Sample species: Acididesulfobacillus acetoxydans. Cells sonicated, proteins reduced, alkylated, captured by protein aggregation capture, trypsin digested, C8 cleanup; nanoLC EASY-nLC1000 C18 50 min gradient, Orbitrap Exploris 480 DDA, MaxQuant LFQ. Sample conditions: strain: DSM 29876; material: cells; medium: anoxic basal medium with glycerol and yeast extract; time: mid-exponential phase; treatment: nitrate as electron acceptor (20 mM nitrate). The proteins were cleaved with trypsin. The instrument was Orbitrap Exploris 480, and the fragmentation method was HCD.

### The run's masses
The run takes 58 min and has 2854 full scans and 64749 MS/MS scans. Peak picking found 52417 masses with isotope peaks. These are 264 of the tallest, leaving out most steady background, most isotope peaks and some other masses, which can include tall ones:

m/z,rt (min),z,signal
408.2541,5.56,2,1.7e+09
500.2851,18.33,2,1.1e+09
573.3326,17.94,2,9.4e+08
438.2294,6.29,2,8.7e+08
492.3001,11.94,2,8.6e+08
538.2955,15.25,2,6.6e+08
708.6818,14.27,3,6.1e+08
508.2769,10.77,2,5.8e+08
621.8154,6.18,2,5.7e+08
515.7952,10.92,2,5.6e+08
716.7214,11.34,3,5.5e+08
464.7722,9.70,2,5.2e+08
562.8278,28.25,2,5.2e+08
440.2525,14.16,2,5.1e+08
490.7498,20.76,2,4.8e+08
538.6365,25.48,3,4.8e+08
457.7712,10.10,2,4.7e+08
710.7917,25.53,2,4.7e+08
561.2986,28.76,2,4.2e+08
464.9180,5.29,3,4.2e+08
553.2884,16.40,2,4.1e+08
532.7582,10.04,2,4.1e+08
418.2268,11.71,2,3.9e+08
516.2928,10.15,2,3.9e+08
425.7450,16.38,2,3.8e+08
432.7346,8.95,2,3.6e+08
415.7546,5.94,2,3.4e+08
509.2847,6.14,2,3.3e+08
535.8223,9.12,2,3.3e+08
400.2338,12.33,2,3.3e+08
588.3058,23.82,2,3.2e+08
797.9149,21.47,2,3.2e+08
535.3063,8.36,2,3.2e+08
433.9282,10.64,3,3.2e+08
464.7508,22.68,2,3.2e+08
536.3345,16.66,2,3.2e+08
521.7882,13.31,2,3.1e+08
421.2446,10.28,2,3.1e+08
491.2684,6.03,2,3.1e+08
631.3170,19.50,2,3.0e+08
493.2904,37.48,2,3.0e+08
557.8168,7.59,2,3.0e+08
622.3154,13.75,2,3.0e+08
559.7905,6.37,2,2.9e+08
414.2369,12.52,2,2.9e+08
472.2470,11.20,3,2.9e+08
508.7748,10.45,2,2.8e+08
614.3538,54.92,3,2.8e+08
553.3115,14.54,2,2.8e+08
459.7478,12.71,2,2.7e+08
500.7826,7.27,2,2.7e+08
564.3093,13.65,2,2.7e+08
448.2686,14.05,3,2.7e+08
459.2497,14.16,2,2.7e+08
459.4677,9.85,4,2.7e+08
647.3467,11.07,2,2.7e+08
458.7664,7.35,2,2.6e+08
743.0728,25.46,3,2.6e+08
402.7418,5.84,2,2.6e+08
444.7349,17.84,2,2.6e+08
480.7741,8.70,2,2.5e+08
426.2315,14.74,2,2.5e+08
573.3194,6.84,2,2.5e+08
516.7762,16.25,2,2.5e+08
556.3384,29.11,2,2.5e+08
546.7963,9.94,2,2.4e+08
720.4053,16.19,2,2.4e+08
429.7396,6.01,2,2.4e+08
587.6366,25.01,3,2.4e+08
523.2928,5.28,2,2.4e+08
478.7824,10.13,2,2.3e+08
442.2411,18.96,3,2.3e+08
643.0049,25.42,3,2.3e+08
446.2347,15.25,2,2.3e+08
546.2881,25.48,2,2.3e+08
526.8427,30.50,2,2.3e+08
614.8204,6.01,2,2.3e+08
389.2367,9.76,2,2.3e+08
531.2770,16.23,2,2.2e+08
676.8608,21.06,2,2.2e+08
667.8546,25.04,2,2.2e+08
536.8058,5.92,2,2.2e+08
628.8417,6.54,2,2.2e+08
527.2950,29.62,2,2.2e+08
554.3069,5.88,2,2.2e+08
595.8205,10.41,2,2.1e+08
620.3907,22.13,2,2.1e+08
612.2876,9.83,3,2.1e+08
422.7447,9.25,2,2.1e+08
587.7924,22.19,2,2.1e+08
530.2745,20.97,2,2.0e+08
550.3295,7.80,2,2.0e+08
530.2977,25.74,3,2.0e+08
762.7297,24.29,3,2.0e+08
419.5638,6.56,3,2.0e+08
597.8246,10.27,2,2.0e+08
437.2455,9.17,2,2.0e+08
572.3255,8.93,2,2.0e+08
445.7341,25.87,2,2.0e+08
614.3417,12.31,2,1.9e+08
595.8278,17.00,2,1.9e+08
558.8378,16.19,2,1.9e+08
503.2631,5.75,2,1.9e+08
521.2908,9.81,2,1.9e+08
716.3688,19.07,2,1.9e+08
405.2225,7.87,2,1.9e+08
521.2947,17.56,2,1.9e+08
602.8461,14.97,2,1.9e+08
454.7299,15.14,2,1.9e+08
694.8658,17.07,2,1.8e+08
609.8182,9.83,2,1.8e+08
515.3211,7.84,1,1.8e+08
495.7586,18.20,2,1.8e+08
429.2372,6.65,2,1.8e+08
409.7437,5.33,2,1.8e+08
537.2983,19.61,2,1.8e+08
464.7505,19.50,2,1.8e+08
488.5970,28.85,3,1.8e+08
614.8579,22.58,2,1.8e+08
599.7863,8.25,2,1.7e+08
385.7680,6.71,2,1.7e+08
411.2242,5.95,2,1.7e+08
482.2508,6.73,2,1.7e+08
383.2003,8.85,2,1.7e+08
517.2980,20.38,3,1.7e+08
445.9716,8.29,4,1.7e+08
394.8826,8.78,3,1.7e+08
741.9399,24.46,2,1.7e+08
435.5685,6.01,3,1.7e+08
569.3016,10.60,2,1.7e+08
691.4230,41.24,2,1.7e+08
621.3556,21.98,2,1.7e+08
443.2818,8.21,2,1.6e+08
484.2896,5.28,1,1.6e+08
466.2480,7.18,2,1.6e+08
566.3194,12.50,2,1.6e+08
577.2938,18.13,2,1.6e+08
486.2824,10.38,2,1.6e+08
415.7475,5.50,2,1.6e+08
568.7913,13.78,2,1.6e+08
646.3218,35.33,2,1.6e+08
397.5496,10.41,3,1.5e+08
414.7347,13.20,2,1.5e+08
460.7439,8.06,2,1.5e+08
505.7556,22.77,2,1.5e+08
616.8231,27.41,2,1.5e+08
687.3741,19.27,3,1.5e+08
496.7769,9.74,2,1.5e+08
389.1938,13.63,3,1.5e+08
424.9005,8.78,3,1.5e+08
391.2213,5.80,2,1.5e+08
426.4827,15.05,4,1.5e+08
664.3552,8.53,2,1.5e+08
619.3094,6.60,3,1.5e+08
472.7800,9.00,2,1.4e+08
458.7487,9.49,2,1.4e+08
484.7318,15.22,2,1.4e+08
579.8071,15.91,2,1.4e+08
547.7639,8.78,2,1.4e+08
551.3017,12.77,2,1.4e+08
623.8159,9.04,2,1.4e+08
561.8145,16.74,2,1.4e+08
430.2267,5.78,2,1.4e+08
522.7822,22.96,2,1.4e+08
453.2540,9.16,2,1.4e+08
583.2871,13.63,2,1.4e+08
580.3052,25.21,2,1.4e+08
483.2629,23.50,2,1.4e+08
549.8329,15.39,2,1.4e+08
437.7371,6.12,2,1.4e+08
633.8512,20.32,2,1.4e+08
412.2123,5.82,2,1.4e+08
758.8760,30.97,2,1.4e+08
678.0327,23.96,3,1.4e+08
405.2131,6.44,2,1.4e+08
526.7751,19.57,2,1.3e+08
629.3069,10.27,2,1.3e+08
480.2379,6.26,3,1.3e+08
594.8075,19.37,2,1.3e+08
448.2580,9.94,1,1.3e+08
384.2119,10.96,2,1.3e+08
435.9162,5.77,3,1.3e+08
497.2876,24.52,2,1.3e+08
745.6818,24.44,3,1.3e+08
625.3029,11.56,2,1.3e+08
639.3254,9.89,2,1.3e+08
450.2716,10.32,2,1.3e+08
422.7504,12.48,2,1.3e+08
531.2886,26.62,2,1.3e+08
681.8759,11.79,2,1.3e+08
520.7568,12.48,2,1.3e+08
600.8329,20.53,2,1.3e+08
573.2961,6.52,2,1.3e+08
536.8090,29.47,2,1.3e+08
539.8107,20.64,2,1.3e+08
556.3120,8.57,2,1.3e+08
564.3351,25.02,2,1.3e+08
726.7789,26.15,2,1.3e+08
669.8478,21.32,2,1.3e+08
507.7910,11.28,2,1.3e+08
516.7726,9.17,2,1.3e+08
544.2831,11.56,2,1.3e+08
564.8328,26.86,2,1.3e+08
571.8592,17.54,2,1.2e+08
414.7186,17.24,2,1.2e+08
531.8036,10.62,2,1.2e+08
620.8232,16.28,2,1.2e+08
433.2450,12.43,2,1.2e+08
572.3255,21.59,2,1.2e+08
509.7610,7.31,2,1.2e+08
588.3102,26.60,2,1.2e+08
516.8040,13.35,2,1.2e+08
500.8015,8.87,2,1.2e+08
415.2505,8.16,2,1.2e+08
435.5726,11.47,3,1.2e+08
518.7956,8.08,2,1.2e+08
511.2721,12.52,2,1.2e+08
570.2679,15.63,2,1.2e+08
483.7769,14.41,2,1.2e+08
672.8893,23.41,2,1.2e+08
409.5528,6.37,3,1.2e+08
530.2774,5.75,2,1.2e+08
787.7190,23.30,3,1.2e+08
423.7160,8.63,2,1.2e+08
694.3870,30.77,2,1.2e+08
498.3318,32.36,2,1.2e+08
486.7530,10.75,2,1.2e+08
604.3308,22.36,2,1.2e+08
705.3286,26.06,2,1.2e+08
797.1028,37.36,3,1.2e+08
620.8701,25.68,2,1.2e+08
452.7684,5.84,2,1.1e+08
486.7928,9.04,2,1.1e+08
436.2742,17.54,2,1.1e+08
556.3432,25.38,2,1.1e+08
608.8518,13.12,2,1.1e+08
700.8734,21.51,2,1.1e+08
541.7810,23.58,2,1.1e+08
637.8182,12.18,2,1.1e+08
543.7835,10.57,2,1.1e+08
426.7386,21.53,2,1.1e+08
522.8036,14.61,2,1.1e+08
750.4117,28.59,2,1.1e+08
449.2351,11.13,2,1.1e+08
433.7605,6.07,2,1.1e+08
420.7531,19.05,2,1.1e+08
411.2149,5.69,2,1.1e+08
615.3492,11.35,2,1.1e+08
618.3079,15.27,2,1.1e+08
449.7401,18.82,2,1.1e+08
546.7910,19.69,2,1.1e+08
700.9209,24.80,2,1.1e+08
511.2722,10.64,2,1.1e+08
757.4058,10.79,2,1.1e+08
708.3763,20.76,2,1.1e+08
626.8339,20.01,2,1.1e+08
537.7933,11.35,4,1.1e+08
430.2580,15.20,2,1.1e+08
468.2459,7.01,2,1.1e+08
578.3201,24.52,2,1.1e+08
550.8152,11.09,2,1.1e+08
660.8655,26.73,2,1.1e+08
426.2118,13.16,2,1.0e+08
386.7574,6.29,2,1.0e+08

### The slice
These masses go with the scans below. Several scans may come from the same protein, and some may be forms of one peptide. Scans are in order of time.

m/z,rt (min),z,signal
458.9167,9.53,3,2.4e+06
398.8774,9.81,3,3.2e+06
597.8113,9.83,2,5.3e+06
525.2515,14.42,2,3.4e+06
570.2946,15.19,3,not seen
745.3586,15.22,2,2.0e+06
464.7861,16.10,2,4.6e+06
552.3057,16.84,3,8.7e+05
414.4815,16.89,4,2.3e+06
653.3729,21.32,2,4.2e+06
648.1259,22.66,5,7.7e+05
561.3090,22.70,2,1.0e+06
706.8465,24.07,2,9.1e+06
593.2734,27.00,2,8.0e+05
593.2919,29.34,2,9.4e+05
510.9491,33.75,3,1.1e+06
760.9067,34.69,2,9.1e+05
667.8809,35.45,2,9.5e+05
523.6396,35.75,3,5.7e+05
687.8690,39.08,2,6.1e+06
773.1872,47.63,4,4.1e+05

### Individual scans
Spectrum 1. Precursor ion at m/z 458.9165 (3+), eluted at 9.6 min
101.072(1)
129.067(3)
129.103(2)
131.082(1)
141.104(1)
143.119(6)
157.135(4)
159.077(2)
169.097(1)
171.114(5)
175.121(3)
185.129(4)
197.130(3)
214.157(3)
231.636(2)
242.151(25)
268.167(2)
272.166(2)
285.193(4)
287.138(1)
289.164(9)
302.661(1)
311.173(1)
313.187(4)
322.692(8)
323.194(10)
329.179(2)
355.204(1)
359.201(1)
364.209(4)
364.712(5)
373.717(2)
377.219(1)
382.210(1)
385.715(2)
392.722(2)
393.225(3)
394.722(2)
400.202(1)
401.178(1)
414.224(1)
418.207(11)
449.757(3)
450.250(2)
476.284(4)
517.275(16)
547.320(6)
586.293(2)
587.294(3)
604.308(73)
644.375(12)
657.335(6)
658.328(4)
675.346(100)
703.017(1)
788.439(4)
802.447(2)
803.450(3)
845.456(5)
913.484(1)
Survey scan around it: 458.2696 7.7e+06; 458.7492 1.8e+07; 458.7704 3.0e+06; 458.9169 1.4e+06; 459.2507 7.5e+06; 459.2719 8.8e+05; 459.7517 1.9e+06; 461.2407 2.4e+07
ID: unidentified
Several fragments fit a peptide of similar m/z: AGIASVENR [z=2] - b(2) 129.067, y(1) 175.121, b(3) 242.151, y(2) 289.164, b(4) 313.187, y(3) 418.207, y(4) 517.275, y(5) 604.308, y(6) 675.346

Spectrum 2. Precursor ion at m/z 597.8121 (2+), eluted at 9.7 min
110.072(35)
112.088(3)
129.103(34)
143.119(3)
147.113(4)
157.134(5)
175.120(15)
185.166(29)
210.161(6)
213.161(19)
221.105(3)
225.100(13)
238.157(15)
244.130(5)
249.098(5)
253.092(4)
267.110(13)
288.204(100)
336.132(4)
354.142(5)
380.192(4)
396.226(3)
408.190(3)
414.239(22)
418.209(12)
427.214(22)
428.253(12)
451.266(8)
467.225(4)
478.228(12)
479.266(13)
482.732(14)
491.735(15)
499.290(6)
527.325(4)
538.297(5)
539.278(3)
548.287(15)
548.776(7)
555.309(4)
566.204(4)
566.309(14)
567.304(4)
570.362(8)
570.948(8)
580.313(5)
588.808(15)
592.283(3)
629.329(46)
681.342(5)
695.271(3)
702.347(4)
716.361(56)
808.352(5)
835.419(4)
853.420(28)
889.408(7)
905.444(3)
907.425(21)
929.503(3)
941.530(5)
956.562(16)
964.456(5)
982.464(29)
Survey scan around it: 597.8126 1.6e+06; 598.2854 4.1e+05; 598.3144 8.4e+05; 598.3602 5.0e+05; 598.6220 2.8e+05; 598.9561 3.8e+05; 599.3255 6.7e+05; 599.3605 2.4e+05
ID: VLEHSPEDIR
Confidence in the match: 0.99
Could also be: none
Ion assignments:
  288.204 y(2)
  716.361 y(6)
  629.329 y(5)
  110.072 Imm-H
  185.166 a(2)
  982.464 y(8)
  853.420 y(7)
  427.214 y(7)^2+
  907.425 b(8)
  213.161 b(2)
  491.735 y(8)^2+
  588.808 precursor-H2O^2+
  175.120 y(1)
  548.287 b(5)-H2O
  482.732 y(8)-H2O^2+
  479.266 b(4)
  225.100 int HS
  267.110 int EH
  418.209 y(7)-H2O^2+
  451.266 a(4)
  889.408 b(8)-H2O
  354.142 int EHS
  964.456 y(8)-H2O
  249.098 int EH-H2O
  467.225 int LEHS
  380.192 int LEH
  336.132 int EHS-H2O
  112.088 Imm-R-NH3
  539.278 y(9)-H2O^2+

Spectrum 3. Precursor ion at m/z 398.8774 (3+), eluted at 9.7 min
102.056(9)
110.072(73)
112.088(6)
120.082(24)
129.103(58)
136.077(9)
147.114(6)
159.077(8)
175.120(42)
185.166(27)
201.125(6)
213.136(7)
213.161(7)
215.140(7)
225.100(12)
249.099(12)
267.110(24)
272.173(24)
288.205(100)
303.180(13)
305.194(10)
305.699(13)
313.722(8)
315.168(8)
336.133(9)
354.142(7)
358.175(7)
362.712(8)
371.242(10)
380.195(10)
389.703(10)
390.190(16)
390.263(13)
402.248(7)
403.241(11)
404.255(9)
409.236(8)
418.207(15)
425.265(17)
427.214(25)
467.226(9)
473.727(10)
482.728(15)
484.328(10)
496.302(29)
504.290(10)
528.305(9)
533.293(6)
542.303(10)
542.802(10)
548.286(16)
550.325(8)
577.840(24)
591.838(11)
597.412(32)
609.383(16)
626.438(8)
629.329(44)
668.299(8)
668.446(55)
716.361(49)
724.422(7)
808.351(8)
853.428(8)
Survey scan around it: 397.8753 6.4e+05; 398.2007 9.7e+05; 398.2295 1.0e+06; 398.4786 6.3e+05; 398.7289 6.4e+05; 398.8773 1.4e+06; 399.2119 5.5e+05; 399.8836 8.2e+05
Same neutral mass as scan 2, in a different charge state and at about the same time. The peaks in common include that scan's b(2), y(1), y(2), y(5), y(6), y(7) and y(7)^2+.
ID: VLEHSPEDIR
Confidence in the match: 0.99
Could also be: none
Ion assignments:
  288.205 y(2)
  110.072 Imm-H
  716.361 y(6)
  629.329 y(5)
  175.120 y(1)
  185.166 a(2)
  427.214 y(7)^2+
  482.728 y(8)-H2O^2+
  418.207 y(7)-H2O^2+
  380.195 int LEH
  336.133 int EHS-H2O
  102.056 Imm-E
  467.226 int LEHS
  853.428 y(7)
  315.168 y(5)^2+
  213.161 b(2)
  354.142 int EHS
  112.088 Imm-R-NH3

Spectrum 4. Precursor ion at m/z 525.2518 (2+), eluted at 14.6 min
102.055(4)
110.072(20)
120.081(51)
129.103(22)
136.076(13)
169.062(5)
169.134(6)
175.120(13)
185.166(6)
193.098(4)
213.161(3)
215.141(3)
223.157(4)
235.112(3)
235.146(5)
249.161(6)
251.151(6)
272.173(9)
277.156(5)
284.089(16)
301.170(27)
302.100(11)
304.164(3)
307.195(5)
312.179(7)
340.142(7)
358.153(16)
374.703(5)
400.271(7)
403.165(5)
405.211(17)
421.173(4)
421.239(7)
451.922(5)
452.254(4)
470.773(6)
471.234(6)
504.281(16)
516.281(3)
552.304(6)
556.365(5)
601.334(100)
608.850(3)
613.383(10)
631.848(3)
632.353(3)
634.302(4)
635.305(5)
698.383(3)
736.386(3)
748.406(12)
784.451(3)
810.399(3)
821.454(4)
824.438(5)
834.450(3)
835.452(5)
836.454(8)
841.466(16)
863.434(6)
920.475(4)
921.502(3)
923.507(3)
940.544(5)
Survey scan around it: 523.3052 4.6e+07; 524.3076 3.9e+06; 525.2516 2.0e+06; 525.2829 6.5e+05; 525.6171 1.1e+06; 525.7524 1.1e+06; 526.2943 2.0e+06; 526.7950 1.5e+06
ID: EGDFPVTER
Confidence in the match: 0.99
Could also be: none
Ion assignments:
  601.334 y(5)
  120.081 Imm-F
  301.170 y(5)^2+
  405.211 y(3)
  504.281 y(4)
  284.089 b(3)-H2O
  175.120 y(1)
  748.406 y(6)
  302.100 b(3)
  863.434 y(7)
  169.062 b(2)-H2O
  374.703 y(6)^2+
  102.055 a(1)
  304.164 y(2)
Another precursor seems to contribute: GYHLYVGGNGGVKPR [z=3] - y(2) 272.173, b(3) 358.153, y(3) 400.271, b(4) 471.234, y(6) 613.383, b(5) 634.302, y(8) 784.451, y(9) 841.466, y(10) 940.544

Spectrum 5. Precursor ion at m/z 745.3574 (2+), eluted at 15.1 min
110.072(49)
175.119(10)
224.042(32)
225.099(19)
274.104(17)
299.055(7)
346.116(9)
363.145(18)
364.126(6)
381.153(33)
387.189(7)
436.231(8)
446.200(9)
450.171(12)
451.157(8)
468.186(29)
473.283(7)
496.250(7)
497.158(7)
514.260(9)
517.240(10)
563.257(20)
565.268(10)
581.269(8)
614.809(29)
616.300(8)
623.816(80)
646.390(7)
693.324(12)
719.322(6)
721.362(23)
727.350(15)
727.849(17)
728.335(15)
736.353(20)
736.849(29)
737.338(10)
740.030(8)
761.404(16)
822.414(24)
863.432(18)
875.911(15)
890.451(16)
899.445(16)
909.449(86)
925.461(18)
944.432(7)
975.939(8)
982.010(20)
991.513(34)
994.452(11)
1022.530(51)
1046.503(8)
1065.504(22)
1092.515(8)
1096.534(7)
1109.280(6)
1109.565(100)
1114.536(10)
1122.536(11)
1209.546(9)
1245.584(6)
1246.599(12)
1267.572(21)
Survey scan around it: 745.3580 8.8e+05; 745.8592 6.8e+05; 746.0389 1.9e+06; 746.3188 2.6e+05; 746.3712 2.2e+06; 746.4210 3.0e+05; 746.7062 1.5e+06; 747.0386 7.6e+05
ID: NEHSISTGVEFNR
Confidence in the match: 0.99
Could also be: none
Ion assignments:
  1109.565 y(10)
  909.449 y(8)
  623.816 y(11)^2+
  1022.530 y(9)
  110.072 Imm-H
  381.153 b(3)
  614.809 y(11)-H2O^2+
  736.849 precursor-NH3^2+
  468.186 b(4)
  822.414 y(7)
  721.362 y(6)
  736.353 precursor-H2O^2+
  563.257 b(5)-H2O
  225.099 int HS
  363.145 b(3)-H2O
  450.171 b(4)-H2O
  175.119 y(1)
  565.268 y(4)
  436.231 y(3)
  451.157 b(4)-NH3
  581.269 b(5)
  364.126 b(3)-NH3
Another precursor seems to contribute: SGEIVREQQSMTEDEIRTK [z=3] - b(3) 274.104, b(4) 387.189, y(5) 646.390, y(8) 991.513

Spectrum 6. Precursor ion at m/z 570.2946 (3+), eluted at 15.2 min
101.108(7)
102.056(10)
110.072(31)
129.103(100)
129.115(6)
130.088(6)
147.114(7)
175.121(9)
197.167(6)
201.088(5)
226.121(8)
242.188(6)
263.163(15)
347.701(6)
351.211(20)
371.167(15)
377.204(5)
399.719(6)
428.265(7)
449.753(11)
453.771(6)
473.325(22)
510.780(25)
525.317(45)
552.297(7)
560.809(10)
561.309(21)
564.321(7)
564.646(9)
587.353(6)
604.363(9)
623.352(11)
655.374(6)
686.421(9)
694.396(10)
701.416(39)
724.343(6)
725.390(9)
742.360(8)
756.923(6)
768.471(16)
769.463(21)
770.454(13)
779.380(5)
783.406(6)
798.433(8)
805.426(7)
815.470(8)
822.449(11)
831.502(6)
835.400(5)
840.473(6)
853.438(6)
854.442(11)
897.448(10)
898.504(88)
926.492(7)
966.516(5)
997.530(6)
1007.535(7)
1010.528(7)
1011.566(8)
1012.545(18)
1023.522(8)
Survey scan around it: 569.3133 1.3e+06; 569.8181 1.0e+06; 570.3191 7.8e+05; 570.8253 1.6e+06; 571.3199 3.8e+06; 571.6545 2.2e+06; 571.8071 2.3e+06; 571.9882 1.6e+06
ID: EDGRVQGIEAEPGVPR
Confidence in the match: 0.90
Could also be: none
Ion assignments:
  525.317 y(5)
  263.163 y(5)^2+
  854.442 y(8)
  102.056 a(1)
  175.121 y(1)
  742.360 b(7)
  428.265 y(4)
  724.343 b(7)-H2O
  129.115 Imm-R

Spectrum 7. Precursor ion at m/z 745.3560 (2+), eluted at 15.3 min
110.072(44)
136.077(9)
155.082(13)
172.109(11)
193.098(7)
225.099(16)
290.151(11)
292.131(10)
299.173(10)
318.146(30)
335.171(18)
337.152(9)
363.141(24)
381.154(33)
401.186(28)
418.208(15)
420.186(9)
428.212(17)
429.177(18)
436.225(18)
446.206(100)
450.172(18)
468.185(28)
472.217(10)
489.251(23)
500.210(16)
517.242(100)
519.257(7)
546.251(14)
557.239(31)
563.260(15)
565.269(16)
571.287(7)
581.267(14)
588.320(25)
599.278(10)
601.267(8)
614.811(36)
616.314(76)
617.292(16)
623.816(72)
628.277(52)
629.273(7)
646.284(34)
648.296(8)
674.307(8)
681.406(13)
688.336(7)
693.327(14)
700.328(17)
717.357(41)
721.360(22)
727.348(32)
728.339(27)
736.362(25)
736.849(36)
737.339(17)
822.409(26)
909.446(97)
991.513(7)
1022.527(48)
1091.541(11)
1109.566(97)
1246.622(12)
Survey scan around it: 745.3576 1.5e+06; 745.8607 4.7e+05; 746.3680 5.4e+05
The same precursor as scan 5 and at about the same time. Shared peaks include that scan's y(3), y(4), y(6), y(7), y(8), y(9), y(10) and y(11)^2+.
ID: NEHSISTGVEFNR
Confidence in the match: 0.99
Could also be: none
Ion assignments:
  1109.566 y(10)
  909.446 y(8)
  623.816 y(11)^2+
  1022.527 y(9)
  110.072 Imm-H
  736.849 precursor-NH3^2+
  614.811 y(11)-H2O^2+
  381.154 b(3)
  468.185 b(4)
  822.409 y(7)
  736.362 precursor-H2O^2+
  363.141 b(3)-H2O
  721.360 y(6)
  450.172 b(4)-H2O
  436.225 y(3)
  225.099 int HS
  565.269 y(4)
  563.260 b(5)-H2O
  581.267 b(5)
  1246.622 y(11)
  1091.541 y(10)-H2O
  601.267 b(11)^2+
  688.336 y(12)^2+

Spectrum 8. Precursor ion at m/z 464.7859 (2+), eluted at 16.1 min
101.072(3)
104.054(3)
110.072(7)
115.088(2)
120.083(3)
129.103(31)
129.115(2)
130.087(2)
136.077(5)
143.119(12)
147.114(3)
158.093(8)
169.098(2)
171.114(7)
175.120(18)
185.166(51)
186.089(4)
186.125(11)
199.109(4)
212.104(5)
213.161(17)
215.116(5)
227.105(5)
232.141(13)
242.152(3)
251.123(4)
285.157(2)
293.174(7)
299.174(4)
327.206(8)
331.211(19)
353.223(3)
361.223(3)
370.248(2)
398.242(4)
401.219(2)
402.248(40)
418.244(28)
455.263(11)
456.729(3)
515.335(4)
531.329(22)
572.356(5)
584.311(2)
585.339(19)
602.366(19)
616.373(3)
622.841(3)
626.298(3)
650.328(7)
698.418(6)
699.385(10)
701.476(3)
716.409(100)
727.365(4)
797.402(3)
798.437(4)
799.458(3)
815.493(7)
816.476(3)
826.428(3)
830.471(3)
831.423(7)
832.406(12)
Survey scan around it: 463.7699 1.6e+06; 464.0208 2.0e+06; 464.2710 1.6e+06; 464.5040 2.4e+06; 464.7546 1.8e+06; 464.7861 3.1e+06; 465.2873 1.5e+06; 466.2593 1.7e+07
ID: LVNALGSVR
Confidence in the match: 0.99
Could also be: none
Ion assignments:
  716.409 y(7)
  185.166 a(2)
  418.244 y(4)
  531.329 y(5)
  602.366 y(6)
  585.339 y(6)-NH3
  175.120 y(1)
  213.161 b(2)
  143.119 int LG-CO
  699.385 y(7)-NH3
  327.206 b(3)
  158.093 y(1)-NH3
  171.114 int LG
  293.174 y(6)-NH3^2+
  398.242 b(4)
  186.089 int NA
  299.174 int NAL
  361.223 y(3)
  242.152 int ALG
  370.248 a(4)
  285.157 int VNA
  129.115 Imm-R
  401.219 y(4)-NH3
Another precursor seems to contribute: GKPEYVHTLNGSGLAVGR [z=4] - b(2) 186.125, y(2) 232.141, y(3) 331.211, y(4) 402.248, y(5) 515.335, y(6) 572.356

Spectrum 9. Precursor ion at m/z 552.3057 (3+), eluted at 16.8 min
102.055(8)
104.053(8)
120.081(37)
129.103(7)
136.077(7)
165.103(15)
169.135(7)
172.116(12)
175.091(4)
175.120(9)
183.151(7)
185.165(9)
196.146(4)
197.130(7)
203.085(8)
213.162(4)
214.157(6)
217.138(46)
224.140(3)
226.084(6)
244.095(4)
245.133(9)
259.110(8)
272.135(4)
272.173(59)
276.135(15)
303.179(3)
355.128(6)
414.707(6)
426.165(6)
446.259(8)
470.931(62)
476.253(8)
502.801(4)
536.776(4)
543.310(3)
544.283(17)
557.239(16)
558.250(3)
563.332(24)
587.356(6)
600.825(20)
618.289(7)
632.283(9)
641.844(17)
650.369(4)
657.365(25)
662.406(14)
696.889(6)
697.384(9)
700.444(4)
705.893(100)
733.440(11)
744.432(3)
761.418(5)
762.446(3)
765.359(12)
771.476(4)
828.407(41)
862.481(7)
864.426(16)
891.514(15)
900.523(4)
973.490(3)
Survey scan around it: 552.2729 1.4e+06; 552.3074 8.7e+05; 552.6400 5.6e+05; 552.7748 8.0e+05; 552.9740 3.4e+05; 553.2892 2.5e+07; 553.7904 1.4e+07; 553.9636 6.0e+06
ID: MIPLARPDITDREK
Confidence in the match: 0.90
Could also be: none
Ion assignments:
  705.893 y(12)^2+
  470.931 y(12)^3+
  217.138 a(2)
  657.365 y(11)^2+
  600.825 y(10)^2+
  697.384 y(12)-NH3^2+
  245.133 b(2)
  104.053 Imm-M
  102.055 Imm-E
  129.103 y(1)-H2O
  696.889 y(12)-H2O^2+
  761.418 y(6)
  650.369 int PLARPD
  762.446 b(7)-NH3
  973.490 y(8)

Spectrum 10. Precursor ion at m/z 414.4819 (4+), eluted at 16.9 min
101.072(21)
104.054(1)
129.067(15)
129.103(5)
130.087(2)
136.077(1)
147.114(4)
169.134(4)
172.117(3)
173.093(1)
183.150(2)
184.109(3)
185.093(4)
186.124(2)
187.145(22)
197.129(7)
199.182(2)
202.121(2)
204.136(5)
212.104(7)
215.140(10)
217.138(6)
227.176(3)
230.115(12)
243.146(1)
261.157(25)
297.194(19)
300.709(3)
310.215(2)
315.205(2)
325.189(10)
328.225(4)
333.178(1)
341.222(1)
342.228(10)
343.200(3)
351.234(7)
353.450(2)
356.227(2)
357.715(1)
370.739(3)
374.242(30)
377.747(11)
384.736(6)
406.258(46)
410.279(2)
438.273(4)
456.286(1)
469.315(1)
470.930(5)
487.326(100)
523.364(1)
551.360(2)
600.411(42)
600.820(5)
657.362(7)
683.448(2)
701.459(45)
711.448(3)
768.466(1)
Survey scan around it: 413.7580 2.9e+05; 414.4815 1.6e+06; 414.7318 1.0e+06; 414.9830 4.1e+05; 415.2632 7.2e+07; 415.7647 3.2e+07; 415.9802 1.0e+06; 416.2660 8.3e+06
The same neutral mass as scan 9, at another charge and at about the same time. Recurring here: scan 9's y(10)^2+, y(11)^2+ and y(12)^3+.
ID: MIPLARPDITDREK
Confidence in the match: 0.90
Could also be: none
Ion assignments:
  657.362 y(11)^2+
  217.138 a(2)
  600.820 y(10)^2+
  129.103 y(1)-H2O
  470.930 y(12)^3+
  147.114 y(1)
  353.450 y(12)^4+
  130.087 y(1)-NH3
  104.054 Imm-M
Another precursor seems to contribute: GATILLGGK [z=2] - b(2) 129.067, y(2) 204.136, b(3) 230.115, y(3) 261.157, b(4) 343.200, y(4) 374.242, y(5) 487.326, y(6) 600.411, y(7) 701.459

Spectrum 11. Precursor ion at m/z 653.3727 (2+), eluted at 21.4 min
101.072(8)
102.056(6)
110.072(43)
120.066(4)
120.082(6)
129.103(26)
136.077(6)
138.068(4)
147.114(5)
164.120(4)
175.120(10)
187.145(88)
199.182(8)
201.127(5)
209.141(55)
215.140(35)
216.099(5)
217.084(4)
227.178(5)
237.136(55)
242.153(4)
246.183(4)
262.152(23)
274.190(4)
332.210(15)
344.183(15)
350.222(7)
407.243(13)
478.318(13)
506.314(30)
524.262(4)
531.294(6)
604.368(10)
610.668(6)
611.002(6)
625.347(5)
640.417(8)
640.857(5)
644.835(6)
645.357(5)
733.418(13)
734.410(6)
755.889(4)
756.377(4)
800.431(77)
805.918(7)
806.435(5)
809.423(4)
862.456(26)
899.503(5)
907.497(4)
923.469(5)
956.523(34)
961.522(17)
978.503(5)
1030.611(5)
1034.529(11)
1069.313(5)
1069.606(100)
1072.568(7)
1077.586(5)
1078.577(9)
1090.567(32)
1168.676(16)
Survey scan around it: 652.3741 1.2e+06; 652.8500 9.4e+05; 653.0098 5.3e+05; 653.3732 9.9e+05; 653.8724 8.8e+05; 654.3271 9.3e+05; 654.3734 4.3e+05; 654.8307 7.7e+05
ID: HVLGVPVLGGDSR
Confidence in the match: 0.99
Could also be: none
Ion assignments:
  1069.606 y(11)
  800.431 y(8)
  209.141 a(2)
  237.136 b(2)
  110.072 Imm-H
  956.523 y(10)
  506.314 b(5)
  262.152 y(2)
  1168.676 y(12)
  332.210 b(3)-H2O
  478.318 a(5)
  407.243 b(4)
  175.120 y(1)
  350.222 b(3)
  899.503 y(9)
Another precursor seems to contribute: TIEVEEGTSLVK [z=2] - y(1) 147.114, b(2) 215.140, y(2) 246.183, b(3) 344.183, y(6) 604.368, y(7) 733.418, y(8) 862.456, y(9) 961.522, y(10) 1090.567

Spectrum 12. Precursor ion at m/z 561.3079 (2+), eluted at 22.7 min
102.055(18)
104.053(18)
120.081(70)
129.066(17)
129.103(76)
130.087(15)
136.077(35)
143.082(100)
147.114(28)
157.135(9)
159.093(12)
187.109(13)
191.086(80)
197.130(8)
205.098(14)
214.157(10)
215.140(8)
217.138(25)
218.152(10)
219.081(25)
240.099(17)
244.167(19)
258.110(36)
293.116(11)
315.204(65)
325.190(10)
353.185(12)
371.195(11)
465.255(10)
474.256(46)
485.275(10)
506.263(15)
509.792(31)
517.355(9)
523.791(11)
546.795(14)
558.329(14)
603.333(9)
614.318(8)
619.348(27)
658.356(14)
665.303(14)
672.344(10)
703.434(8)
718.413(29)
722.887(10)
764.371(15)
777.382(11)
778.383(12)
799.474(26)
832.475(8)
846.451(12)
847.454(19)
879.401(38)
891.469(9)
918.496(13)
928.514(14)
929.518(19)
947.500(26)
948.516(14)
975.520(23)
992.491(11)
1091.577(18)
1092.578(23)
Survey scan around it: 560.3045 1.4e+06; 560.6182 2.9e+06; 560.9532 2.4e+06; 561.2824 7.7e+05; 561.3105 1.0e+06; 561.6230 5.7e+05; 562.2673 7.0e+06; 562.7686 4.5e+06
ID: FKKLWEDVG
Confidence in the match: 0.99
Could also be: none
Ion assignments:
  120.081 Imm-F
  474.256 b(7)^2+
  947.500 b(7)
  102.055 Imm-E
  846.451 y(7)
  159.093 Imm-W
  523.791 b(8)^2+
  465.255 b(7)-H2O^2+
  517.355 b(4)
  832.475 b(6)
  703.434 b(5)
Another precursor seems to contribute: SMEQIYEGAIKDPAK [z=3] - y(1) 147.114, y(2) 218.152, b(2) 219.081, y(3) 315.204, y(5) 558.329, y(8) 799.474, y(9) 928.514, y(10) 1091.577

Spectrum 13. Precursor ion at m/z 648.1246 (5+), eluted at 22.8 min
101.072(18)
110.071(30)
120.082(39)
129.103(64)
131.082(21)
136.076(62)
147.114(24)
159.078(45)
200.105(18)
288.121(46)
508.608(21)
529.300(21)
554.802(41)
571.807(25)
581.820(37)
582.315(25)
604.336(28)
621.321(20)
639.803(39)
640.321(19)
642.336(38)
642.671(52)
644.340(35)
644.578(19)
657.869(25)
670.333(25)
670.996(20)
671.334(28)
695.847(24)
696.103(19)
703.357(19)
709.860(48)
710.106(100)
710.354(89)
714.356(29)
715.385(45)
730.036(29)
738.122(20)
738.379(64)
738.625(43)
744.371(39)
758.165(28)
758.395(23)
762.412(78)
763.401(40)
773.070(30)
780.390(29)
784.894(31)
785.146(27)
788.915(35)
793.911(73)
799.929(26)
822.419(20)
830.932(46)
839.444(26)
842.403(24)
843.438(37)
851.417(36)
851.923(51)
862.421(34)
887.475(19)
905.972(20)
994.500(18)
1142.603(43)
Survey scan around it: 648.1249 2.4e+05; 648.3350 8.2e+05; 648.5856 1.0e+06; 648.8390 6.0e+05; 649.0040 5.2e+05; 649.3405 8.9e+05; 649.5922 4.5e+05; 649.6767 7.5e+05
ID: TGEIGPVMLGRDHHDVSGTDSPFRETANIK
Confidence in the match: 0.60
Could also be: none
Ion assignments:
  129.103 y(1)-H2O
  709.860 y(13)-NH3^2+
  288.121 b(3)
  159.078 b(2)
  120.082 Imm-F
  581.820 y(10)^2+
  110.071 Imm-H
  780.390 y(21)^3+
  671.334 y(18)^3+ isotope
  147.114 y(1)
  131.082 a(2)
  529.300 y(5)-NH3
  670.996 y(18)^3+

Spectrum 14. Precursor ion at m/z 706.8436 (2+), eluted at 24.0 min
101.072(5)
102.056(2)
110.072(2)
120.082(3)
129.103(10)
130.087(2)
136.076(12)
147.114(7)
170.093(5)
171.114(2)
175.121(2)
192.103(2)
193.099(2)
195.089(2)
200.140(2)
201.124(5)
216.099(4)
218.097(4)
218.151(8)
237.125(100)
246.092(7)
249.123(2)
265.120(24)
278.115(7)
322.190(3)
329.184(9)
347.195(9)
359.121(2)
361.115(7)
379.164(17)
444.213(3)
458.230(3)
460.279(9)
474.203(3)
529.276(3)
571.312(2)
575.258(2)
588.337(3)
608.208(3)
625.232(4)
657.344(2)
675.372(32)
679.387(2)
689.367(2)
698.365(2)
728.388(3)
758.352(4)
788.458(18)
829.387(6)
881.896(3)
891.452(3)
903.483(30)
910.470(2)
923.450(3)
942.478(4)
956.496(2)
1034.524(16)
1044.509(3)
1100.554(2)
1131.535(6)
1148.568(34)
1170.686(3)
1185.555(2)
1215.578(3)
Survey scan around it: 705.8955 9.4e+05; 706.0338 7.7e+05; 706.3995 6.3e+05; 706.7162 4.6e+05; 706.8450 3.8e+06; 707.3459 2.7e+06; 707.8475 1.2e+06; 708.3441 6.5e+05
ID: TYNMDISQIEAK
Confidence in the match: 0.99
Could also be: none
Ion assignments:
  237.125 a(2)
  1148.568 y(10)
  675.372 y(6)
  903.483 y(8)
  265.120 b(2)
  788.458 y(7)
  379.164 b(3)
  1034.524 y(9)
  136.076 Imm-Y
  129.103 y(1)-H2O
  347.195 y(3)
  460.279 y(4)
  329.184 y(3)-H2O
  218.151 y(2)
  246.092 int NM
  147.114 y(1)
  278.115 int YN
  1131.535 y(10)-NH3
  201.124 y(2)-NH3
  101.072 Imm-Q
  218.097 int NM-CO
  216.099 int SQ
  625.232 b(5)
  588.337 y(5)
  474.203 int NMDI
  458.230 int SQIE
  608.208 b(5)-NH3
  444.213 int DISQ
  102.056 Imm-E
  130.087 y(1)-NH3
  571.312 y(5)-NH3
  200.140 y(2)-H2O
Another precursor seems to contribute: TPDGTLAYTGDFR [z=2] - y(1) 175.121, y(2) 322.190, y(6) 758.352, y(7) 829.387, y(8) 942.478, y(11) 1215.578

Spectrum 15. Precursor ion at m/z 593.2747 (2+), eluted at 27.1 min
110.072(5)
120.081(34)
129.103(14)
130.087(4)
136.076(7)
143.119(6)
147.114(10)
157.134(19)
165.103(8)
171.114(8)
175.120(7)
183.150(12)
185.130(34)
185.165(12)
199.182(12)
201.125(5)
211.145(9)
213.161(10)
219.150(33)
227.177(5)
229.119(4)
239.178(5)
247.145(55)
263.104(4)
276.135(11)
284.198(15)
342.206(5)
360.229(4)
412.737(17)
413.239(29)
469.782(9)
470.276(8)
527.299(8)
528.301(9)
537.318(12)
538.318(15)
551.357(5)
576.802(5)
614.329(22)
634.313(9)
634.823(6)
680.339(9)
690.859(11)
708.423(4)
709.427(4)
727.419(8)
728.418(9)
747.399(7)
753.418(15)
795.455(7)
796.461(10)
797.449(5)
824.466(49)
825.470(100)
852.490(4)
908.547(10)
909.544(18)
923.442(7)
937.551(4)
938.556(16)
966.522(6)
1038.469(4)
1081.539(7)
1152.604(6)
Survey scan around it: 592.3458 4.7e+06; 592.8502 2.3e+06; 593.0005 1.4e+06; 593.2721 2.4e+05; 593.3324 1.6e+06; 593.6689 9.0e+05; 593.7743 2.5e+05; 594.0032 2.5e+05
ID: FDGWTEQFR
Confidence in the match: 0.90
Could also be: none
Ion assignments:
  120.081 Imm-F
  680.339 y(5)
  923.442 y(7)
  175.120 y(1)
  1038.469 y(8)
  263.104 b(2)
Another precursor seems to contribute: VFLPLSGPTPR [z=2] - b(2) 247.145, b(3) 360.229, y(4) 470.276, y(5) 527.299, y(6) 614.329, y(8) 824.466, y(9) 937.551

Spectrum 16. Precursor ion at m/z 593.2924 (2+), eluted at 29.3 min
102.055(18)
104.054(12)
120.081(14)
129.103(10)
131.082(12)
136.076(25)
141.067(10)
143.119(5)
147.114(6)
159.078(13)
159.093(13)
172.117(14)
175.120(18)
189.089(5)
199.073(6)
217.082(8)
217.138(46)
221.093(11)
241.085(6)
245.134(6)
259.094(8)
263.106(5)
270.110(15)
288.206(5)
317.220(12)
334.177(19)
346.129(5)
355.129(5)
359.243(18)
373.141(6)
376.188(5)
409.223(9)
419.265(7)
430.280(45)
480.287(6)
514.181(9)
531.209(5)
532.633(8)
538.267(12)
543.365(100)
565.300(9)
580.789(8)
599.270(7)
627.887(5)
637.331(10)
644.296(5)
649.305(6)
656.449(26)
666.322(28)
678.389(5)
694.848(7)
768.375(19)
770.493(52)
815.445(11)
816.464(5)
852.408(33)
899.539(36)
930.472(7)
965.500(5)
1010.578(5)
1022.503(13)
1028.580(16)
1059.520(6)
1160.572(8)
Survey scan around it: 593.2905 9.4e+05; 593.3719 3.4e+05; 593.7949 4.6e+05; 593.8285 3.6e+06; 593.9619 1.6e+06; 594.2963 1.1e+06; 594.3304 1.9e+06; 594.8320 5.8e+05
ID: YGLWQESFR
Confidence in the match: 0.99
Could also be: none
Ion assignments:
  852.408 y(6)
  666.322 y(5)
  136.076 Imm-Y
  334.177 b(3)
  102.055 Imm-E
  175.120 y(1)
  120.081 Imm-F
  159.093 Imm-W
  1022.503 y(8)
  538.267 y(4)
  221.093 b(2)
  409.223 y(3)
  649.305 y(5)-NH3
  965.500 y(7)
Another precursor seems to contribute: ASEENILAALR [z=2] - b(2) 159.078, y(2) 288.206, y(3) 359.243, y(4) 430.280, b(5) 531.209, y(5) 543.365, b(6) 644.296, y(6) 656.449, y(7) 770.493, y(8) 899.539, y(9) 1028.580

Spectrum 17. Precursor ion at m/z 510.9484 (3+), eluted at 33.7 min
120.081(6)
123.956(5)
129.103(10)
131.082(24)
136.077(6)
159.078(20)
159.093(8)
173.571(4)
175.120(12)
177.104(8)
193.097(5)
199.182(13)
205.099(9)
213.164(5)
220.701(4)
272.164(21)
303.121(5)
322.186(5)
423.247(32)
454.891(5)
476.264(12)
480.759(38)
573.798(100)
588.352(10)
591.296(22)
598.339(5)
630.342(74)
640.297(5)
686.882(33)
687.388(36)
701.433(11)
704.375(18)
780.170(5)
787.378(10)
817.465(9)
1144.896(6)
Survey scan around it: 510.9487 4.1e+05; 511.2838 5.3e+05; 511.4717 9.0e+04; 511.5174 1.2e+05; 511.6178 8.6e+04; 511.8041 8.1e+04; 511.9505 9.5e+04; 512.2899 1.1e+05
ID: SALLWDVMGGVARR
Confidence in the match: 0.90
Could also be: none
Ion assignments:
  573.798 y(10)^2+
  630.342 y(11)^2+
  480.759 y(9)^2+
  687.388 y(12)^2+ isotope
  686.882 y(12)^2+
  423.247 y(8)^2+
  131.082 a(2)
  272.164 b(3)
  159.078 b(2)
  175.120 y(1)
  159.093 Imm-W

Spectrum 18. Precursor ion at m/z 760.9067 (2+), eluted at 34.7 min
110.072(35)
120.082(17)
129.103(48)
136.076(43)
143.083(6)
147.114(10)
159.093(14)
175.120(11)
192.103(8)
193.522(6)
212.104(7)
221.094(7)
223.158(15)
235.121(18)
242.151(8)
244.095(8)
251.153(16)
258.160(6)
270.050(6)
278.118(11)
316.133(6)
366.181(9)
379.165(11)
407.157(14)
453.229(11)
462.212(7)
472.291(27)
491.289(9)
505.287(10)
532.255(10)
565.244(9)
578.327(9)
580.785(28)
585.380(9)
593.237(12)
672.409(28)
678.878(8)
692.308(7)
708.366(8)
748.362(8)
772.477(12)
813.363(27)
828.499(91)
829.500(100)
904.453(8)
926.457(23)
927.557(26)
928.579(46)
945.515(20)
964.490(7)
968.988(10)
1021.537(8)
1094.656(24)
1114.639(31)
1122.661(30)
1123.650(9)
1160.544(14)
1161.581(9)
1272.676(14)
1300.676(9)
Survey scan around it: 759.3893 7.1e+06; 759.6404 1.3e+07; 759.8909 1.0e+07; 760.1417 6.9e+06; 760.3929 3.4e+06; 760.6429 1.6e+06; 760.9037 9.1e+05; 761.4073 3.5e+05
ID: YGGEWVGVSLPSLR isolated at M+1
Confidence in the match: 0.99
Could also be: none
Ion assignments:
  829.500 y(8) isotope
  828.499 y(8)
  136.076 Imm-Y
  672.409 y(6)
  472.291 y(4)
  927.557 y(9)
  407.157 b(4)
  159.093 Imm-W
  593.237 b(5)
  278.118 b(3)
  379.165 a(4)
  175.120 y(1)
  565.244 a(5)
  585.380 y(5)
  678.878 y(13)^2+
  244.095 int GGE
  221.094 b(2)
  692.308 b(6)

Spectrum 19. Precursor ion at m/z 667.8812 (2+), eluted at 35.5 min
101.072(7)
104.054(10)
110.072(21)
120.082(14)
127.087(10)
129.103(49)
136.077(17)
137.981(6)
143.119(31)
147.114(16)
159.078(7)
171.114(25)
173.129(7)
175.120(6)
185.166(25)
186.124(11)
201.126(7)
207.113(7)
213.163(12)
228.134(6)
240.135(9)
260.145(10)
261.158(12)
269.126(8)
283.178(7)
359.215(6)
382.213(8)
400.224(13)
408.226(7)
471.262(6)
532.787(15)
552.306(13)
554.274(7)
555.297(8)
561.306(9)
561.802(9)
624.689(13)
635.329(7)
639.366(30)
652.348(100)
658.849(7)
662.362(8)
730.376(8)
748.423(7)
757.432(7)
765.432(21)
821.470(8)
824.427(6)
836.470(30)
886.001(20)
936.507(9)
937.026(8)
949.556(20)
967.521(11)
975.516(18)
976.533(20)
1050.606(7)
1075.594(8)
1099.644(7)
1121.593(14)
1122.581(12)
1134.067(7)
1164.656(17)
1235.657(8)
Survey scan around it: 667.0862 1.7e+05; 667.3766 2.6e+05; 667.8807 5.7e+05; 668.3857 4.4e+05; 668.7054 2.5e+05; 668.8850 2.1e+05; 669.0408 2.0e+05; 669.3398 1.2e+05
ID: VAGGTLAIPFFNK
Confidence in the match: 0.99
Could also be: none
Ion assignments:
  652.348 y(5)
  129.103 y(1)-H2O
  143.119 a(2)
  836.470 y(7)
  171.114 b(2)
  765.432 y(6)
  949.556 y(8)
  1164.656 y(11)
  147.114 y(1)
  120.082 Imm-F
  261.158 y(2)
  555.297 y(4)
  408.226 y(3)
  1050.606 y(9)
  635.329 y(5)-NH3
  228.134 b(3)

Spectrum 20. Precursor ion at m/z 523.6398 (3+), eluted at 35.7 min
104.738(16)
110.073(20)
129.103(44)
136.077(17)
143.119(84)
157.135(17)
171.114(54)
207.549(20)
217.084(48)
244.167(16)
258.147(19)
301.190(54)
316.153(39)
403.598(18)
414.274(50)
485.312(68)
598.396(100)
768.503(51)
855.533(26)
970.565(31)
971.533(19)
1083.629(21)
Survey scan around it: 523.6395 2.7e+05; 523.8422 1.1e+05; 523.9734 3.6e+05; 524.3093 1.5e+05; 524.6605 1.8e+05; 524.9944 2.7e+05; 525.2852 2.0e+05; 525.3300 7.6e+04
ID: AVSEVLDSGLLALGPK
Confidence in the match: 0.99
Could also be: none
Ion assignments:
  598.396 y(6)
  143.119 a(2)
  485.312 y(5)
  301.190 y(3)
  171.114 b(2)
  768.503 y(8)
  414.274 y(4)
  217.084 int SE
  129.103 y(1)-H2O
  316.153 int VSE
  970.565 y(10)
  855.533 y(9)
  258.147 b(3)
  244.167 y(2)

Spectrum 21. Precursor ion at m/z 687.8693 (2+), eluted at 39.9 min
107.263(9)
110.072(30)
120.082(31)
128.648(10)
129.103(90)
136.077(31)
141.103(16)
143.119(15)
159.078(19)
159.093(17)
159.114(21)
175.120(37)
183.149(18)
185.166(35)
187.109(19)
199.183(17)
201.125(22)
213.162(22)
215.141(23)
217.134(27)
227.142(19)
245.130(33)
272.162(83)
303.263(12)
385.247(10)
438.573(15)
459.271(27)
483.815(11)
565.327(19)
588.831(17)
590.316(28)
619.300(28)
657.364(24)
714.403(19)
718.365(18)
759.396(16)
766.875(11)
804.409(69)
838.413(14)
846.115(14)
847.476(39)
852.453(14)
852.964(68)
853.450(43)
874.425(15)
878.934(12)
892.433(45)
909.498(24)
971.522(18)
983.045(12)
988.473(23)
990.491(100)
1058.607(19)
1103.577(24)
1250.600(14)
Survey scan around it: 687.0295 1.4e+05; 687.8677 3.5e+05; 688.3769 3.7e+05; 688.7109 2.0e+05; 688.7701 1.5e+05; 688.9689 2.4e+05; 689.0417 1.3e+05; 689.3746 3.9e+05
Relative to scan 17, this peptide measures about 156.10 Da lighter. Shared peaks include that scan's b(2), b(3) and y(1).
ID: SALLWDVMGGVAR
Confidence in the match: 0.99
Could also be: none
Ion assignments:
  990.491 y(9)
  272.162 b(3)
  804.409 y(8)
  175.120 y(1)
  590.316 y(6)
  459.271 y(5)
  1103.577 y(10)
  159.078 b(2)
  159.093 Imm-W
  385.247 b(4)

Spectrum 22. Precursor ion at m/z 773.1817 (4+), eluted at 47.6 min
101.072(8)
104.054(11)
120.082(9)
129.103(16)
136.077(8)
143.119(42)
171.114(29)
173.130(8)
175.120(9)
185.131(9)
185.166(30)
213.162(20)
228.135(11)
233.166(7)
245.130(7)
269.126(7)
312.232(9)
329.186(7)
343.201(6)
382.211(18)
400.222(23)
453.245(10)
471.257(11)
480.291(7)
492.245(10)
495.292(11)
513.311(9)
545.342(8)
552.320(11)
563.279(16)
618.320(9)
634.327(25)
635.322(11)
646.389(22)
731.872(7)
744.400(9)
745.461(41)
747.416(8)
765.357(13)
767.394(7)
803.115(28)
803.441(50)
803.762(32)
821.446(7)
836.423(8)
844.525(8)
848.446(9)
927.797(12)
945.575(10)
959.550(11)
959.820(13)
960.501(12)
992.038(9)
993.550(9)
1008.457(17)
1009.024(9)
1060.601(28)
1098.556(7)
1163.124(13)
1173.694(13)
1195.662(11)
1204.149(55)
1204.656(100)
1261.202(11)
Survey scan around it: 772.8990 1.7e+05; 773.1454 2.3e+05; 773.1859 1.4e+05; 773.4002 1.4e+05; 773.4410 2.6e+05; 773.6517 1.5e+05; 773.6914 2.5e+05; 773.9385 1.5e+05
ID: VAGGTLAIPFFNKITEEQIDTVVTEIKR
Confidence in the match: 0.90
Could also be: none
Ion assignments:
  1204.656 y(20)^2+ isotope
  1204.149 y(20)^2+
  143.119 a(2)
  745.461 y(6)
  171.114 b(2)
  1060.601 y(9)
  646.389 y(5)
  1173.694 y(10)
  228.135 b(3)
  552.320 b(7)-H2O
  945.575 y(8)
  175.120 y(1)
  120.082 Imm-F
  545.342 y(4)
  844.525 y(7)
  101.072 Imm-Q
  747.416 int PFFNKI
  821.446 b(16)-H2O^2+
  343.201 int GTLA

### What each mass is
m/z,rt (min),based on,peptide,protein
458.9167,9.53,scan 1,no label,-
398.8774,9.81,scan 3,VLEHSPEDIR,Bacterial transferase hexapeptide (Six repeats) (A0A8S0VYL9)
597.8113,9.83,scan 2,VLEHSPEDIR,Bacterial transferase hexapeptide (Six repeats) (A0A8S0VYL9)
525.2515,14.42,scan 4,EGDFPVTER,DegT/DnrJ/EryC1/StrS aminotransferase family (A0A8S0W5I1)
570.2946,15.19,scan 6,EDGRVQGIEAEPGVPR,Radical SAM domain protein (A0A8S0W1K2)
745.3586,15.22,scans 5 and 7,NEHSISTGVEFNR,hutU
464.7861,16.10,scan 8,LVNALGSVR,Bacterial transferase hexapeptide (Six repeats) (A0A8S0VYL9)
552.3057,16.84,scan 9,MIPLARPDITDREK,DegT/DnrJ/EryC1/StrS aminotransferase family (A0A8S0W5I1)
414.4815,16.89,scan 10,MIPLARPDITDREK,DegT/DnrJ/EryC1/StrS aminotransferase family (A0A8S0W5I1)
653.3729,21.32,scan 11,HVLGVPVLGGDSR,Bacterial transferase hexapeptide (Six repeats) (A0A8S0VYL9)
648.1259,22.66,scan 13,TGEIGPVMLGRDHHDVSGTDSPFRETANIK (uncertain),"hutU, if the peptide is right"
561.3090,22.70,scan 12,FKKLWEDVG,DegT/DnrJ/EryC1/StrS aminotransferase family (A0A8S0W5I1)
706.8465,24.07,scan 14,TYNMDISQIEAK,DegT/DnrJ/EryC1/StrS aminotransferase family (A0A8S0W5I1)
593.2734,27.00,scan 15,FDGWTEQFR,Radical SAM domain protein (A0A8S0W1K2)
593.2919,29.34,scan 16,YGLWQESFR,Radical SAM domain protein (A0A8S0W1K2)
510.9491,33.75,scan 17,SALLWDVMGGVARR,hutU
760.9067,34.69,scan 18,YGGEWVGVSLPSLR isolated at M+1,Radical SAM domain protein (A0A8S0W1K2)
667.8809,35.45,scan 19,VAGGTLAIPFFNK,DegT/DnrJ/EryC1/StrS aminotransferase family (A0A8S0W5I1)
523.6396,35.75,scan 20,AVSEVLDSGLLALGPK,DegT/DnrJ/EryC1/StrS aminotransferase family (A0A8S0W5I1)
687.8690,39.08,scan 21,SALLWDVMGGVAR,hutU
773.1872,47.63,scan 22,VAGGTLAIPFFNKITEEQIDTVVTEIKR,DegT/DnrJ/EryC1/StrS aminotransferase family (A0A8S0W5I1)

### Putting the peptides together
- Scans 2, 3, 8 and 11: 3 peptides of Bacterial transferase hexapeptide (Six repeats) (DEACI_2065, A0A8S0VYL9). These scans cover residues 45-76 of its 214 residues.
- Scans 4, 9, 10, 12, 14, 19, 20 and 22: 7 peptides of DegT/DnrJ/EryC1/StrS aminotransferase family (DEACI_2080, A0A8S0W5I1). These scans cover residues 1-14, 16-31, 103-114, 327-363 and 377-385 of its 385 residues.
- Scans 5, 7, 17 and 21: 3 peptides of Urocanate hydratase (hutU, A0A8S0W209). These scans cover residues 619-632 and 637-649 of its 679 residues. Scan 13 may belong here too.
- Scans 6, 15, 16 and 18: 4 peptides of Radical SAM domain protein (DEACI_0050, A0A8S0W1K2). These scans cover residues 220-235, 338-351 and 529-546 of its 618 residues.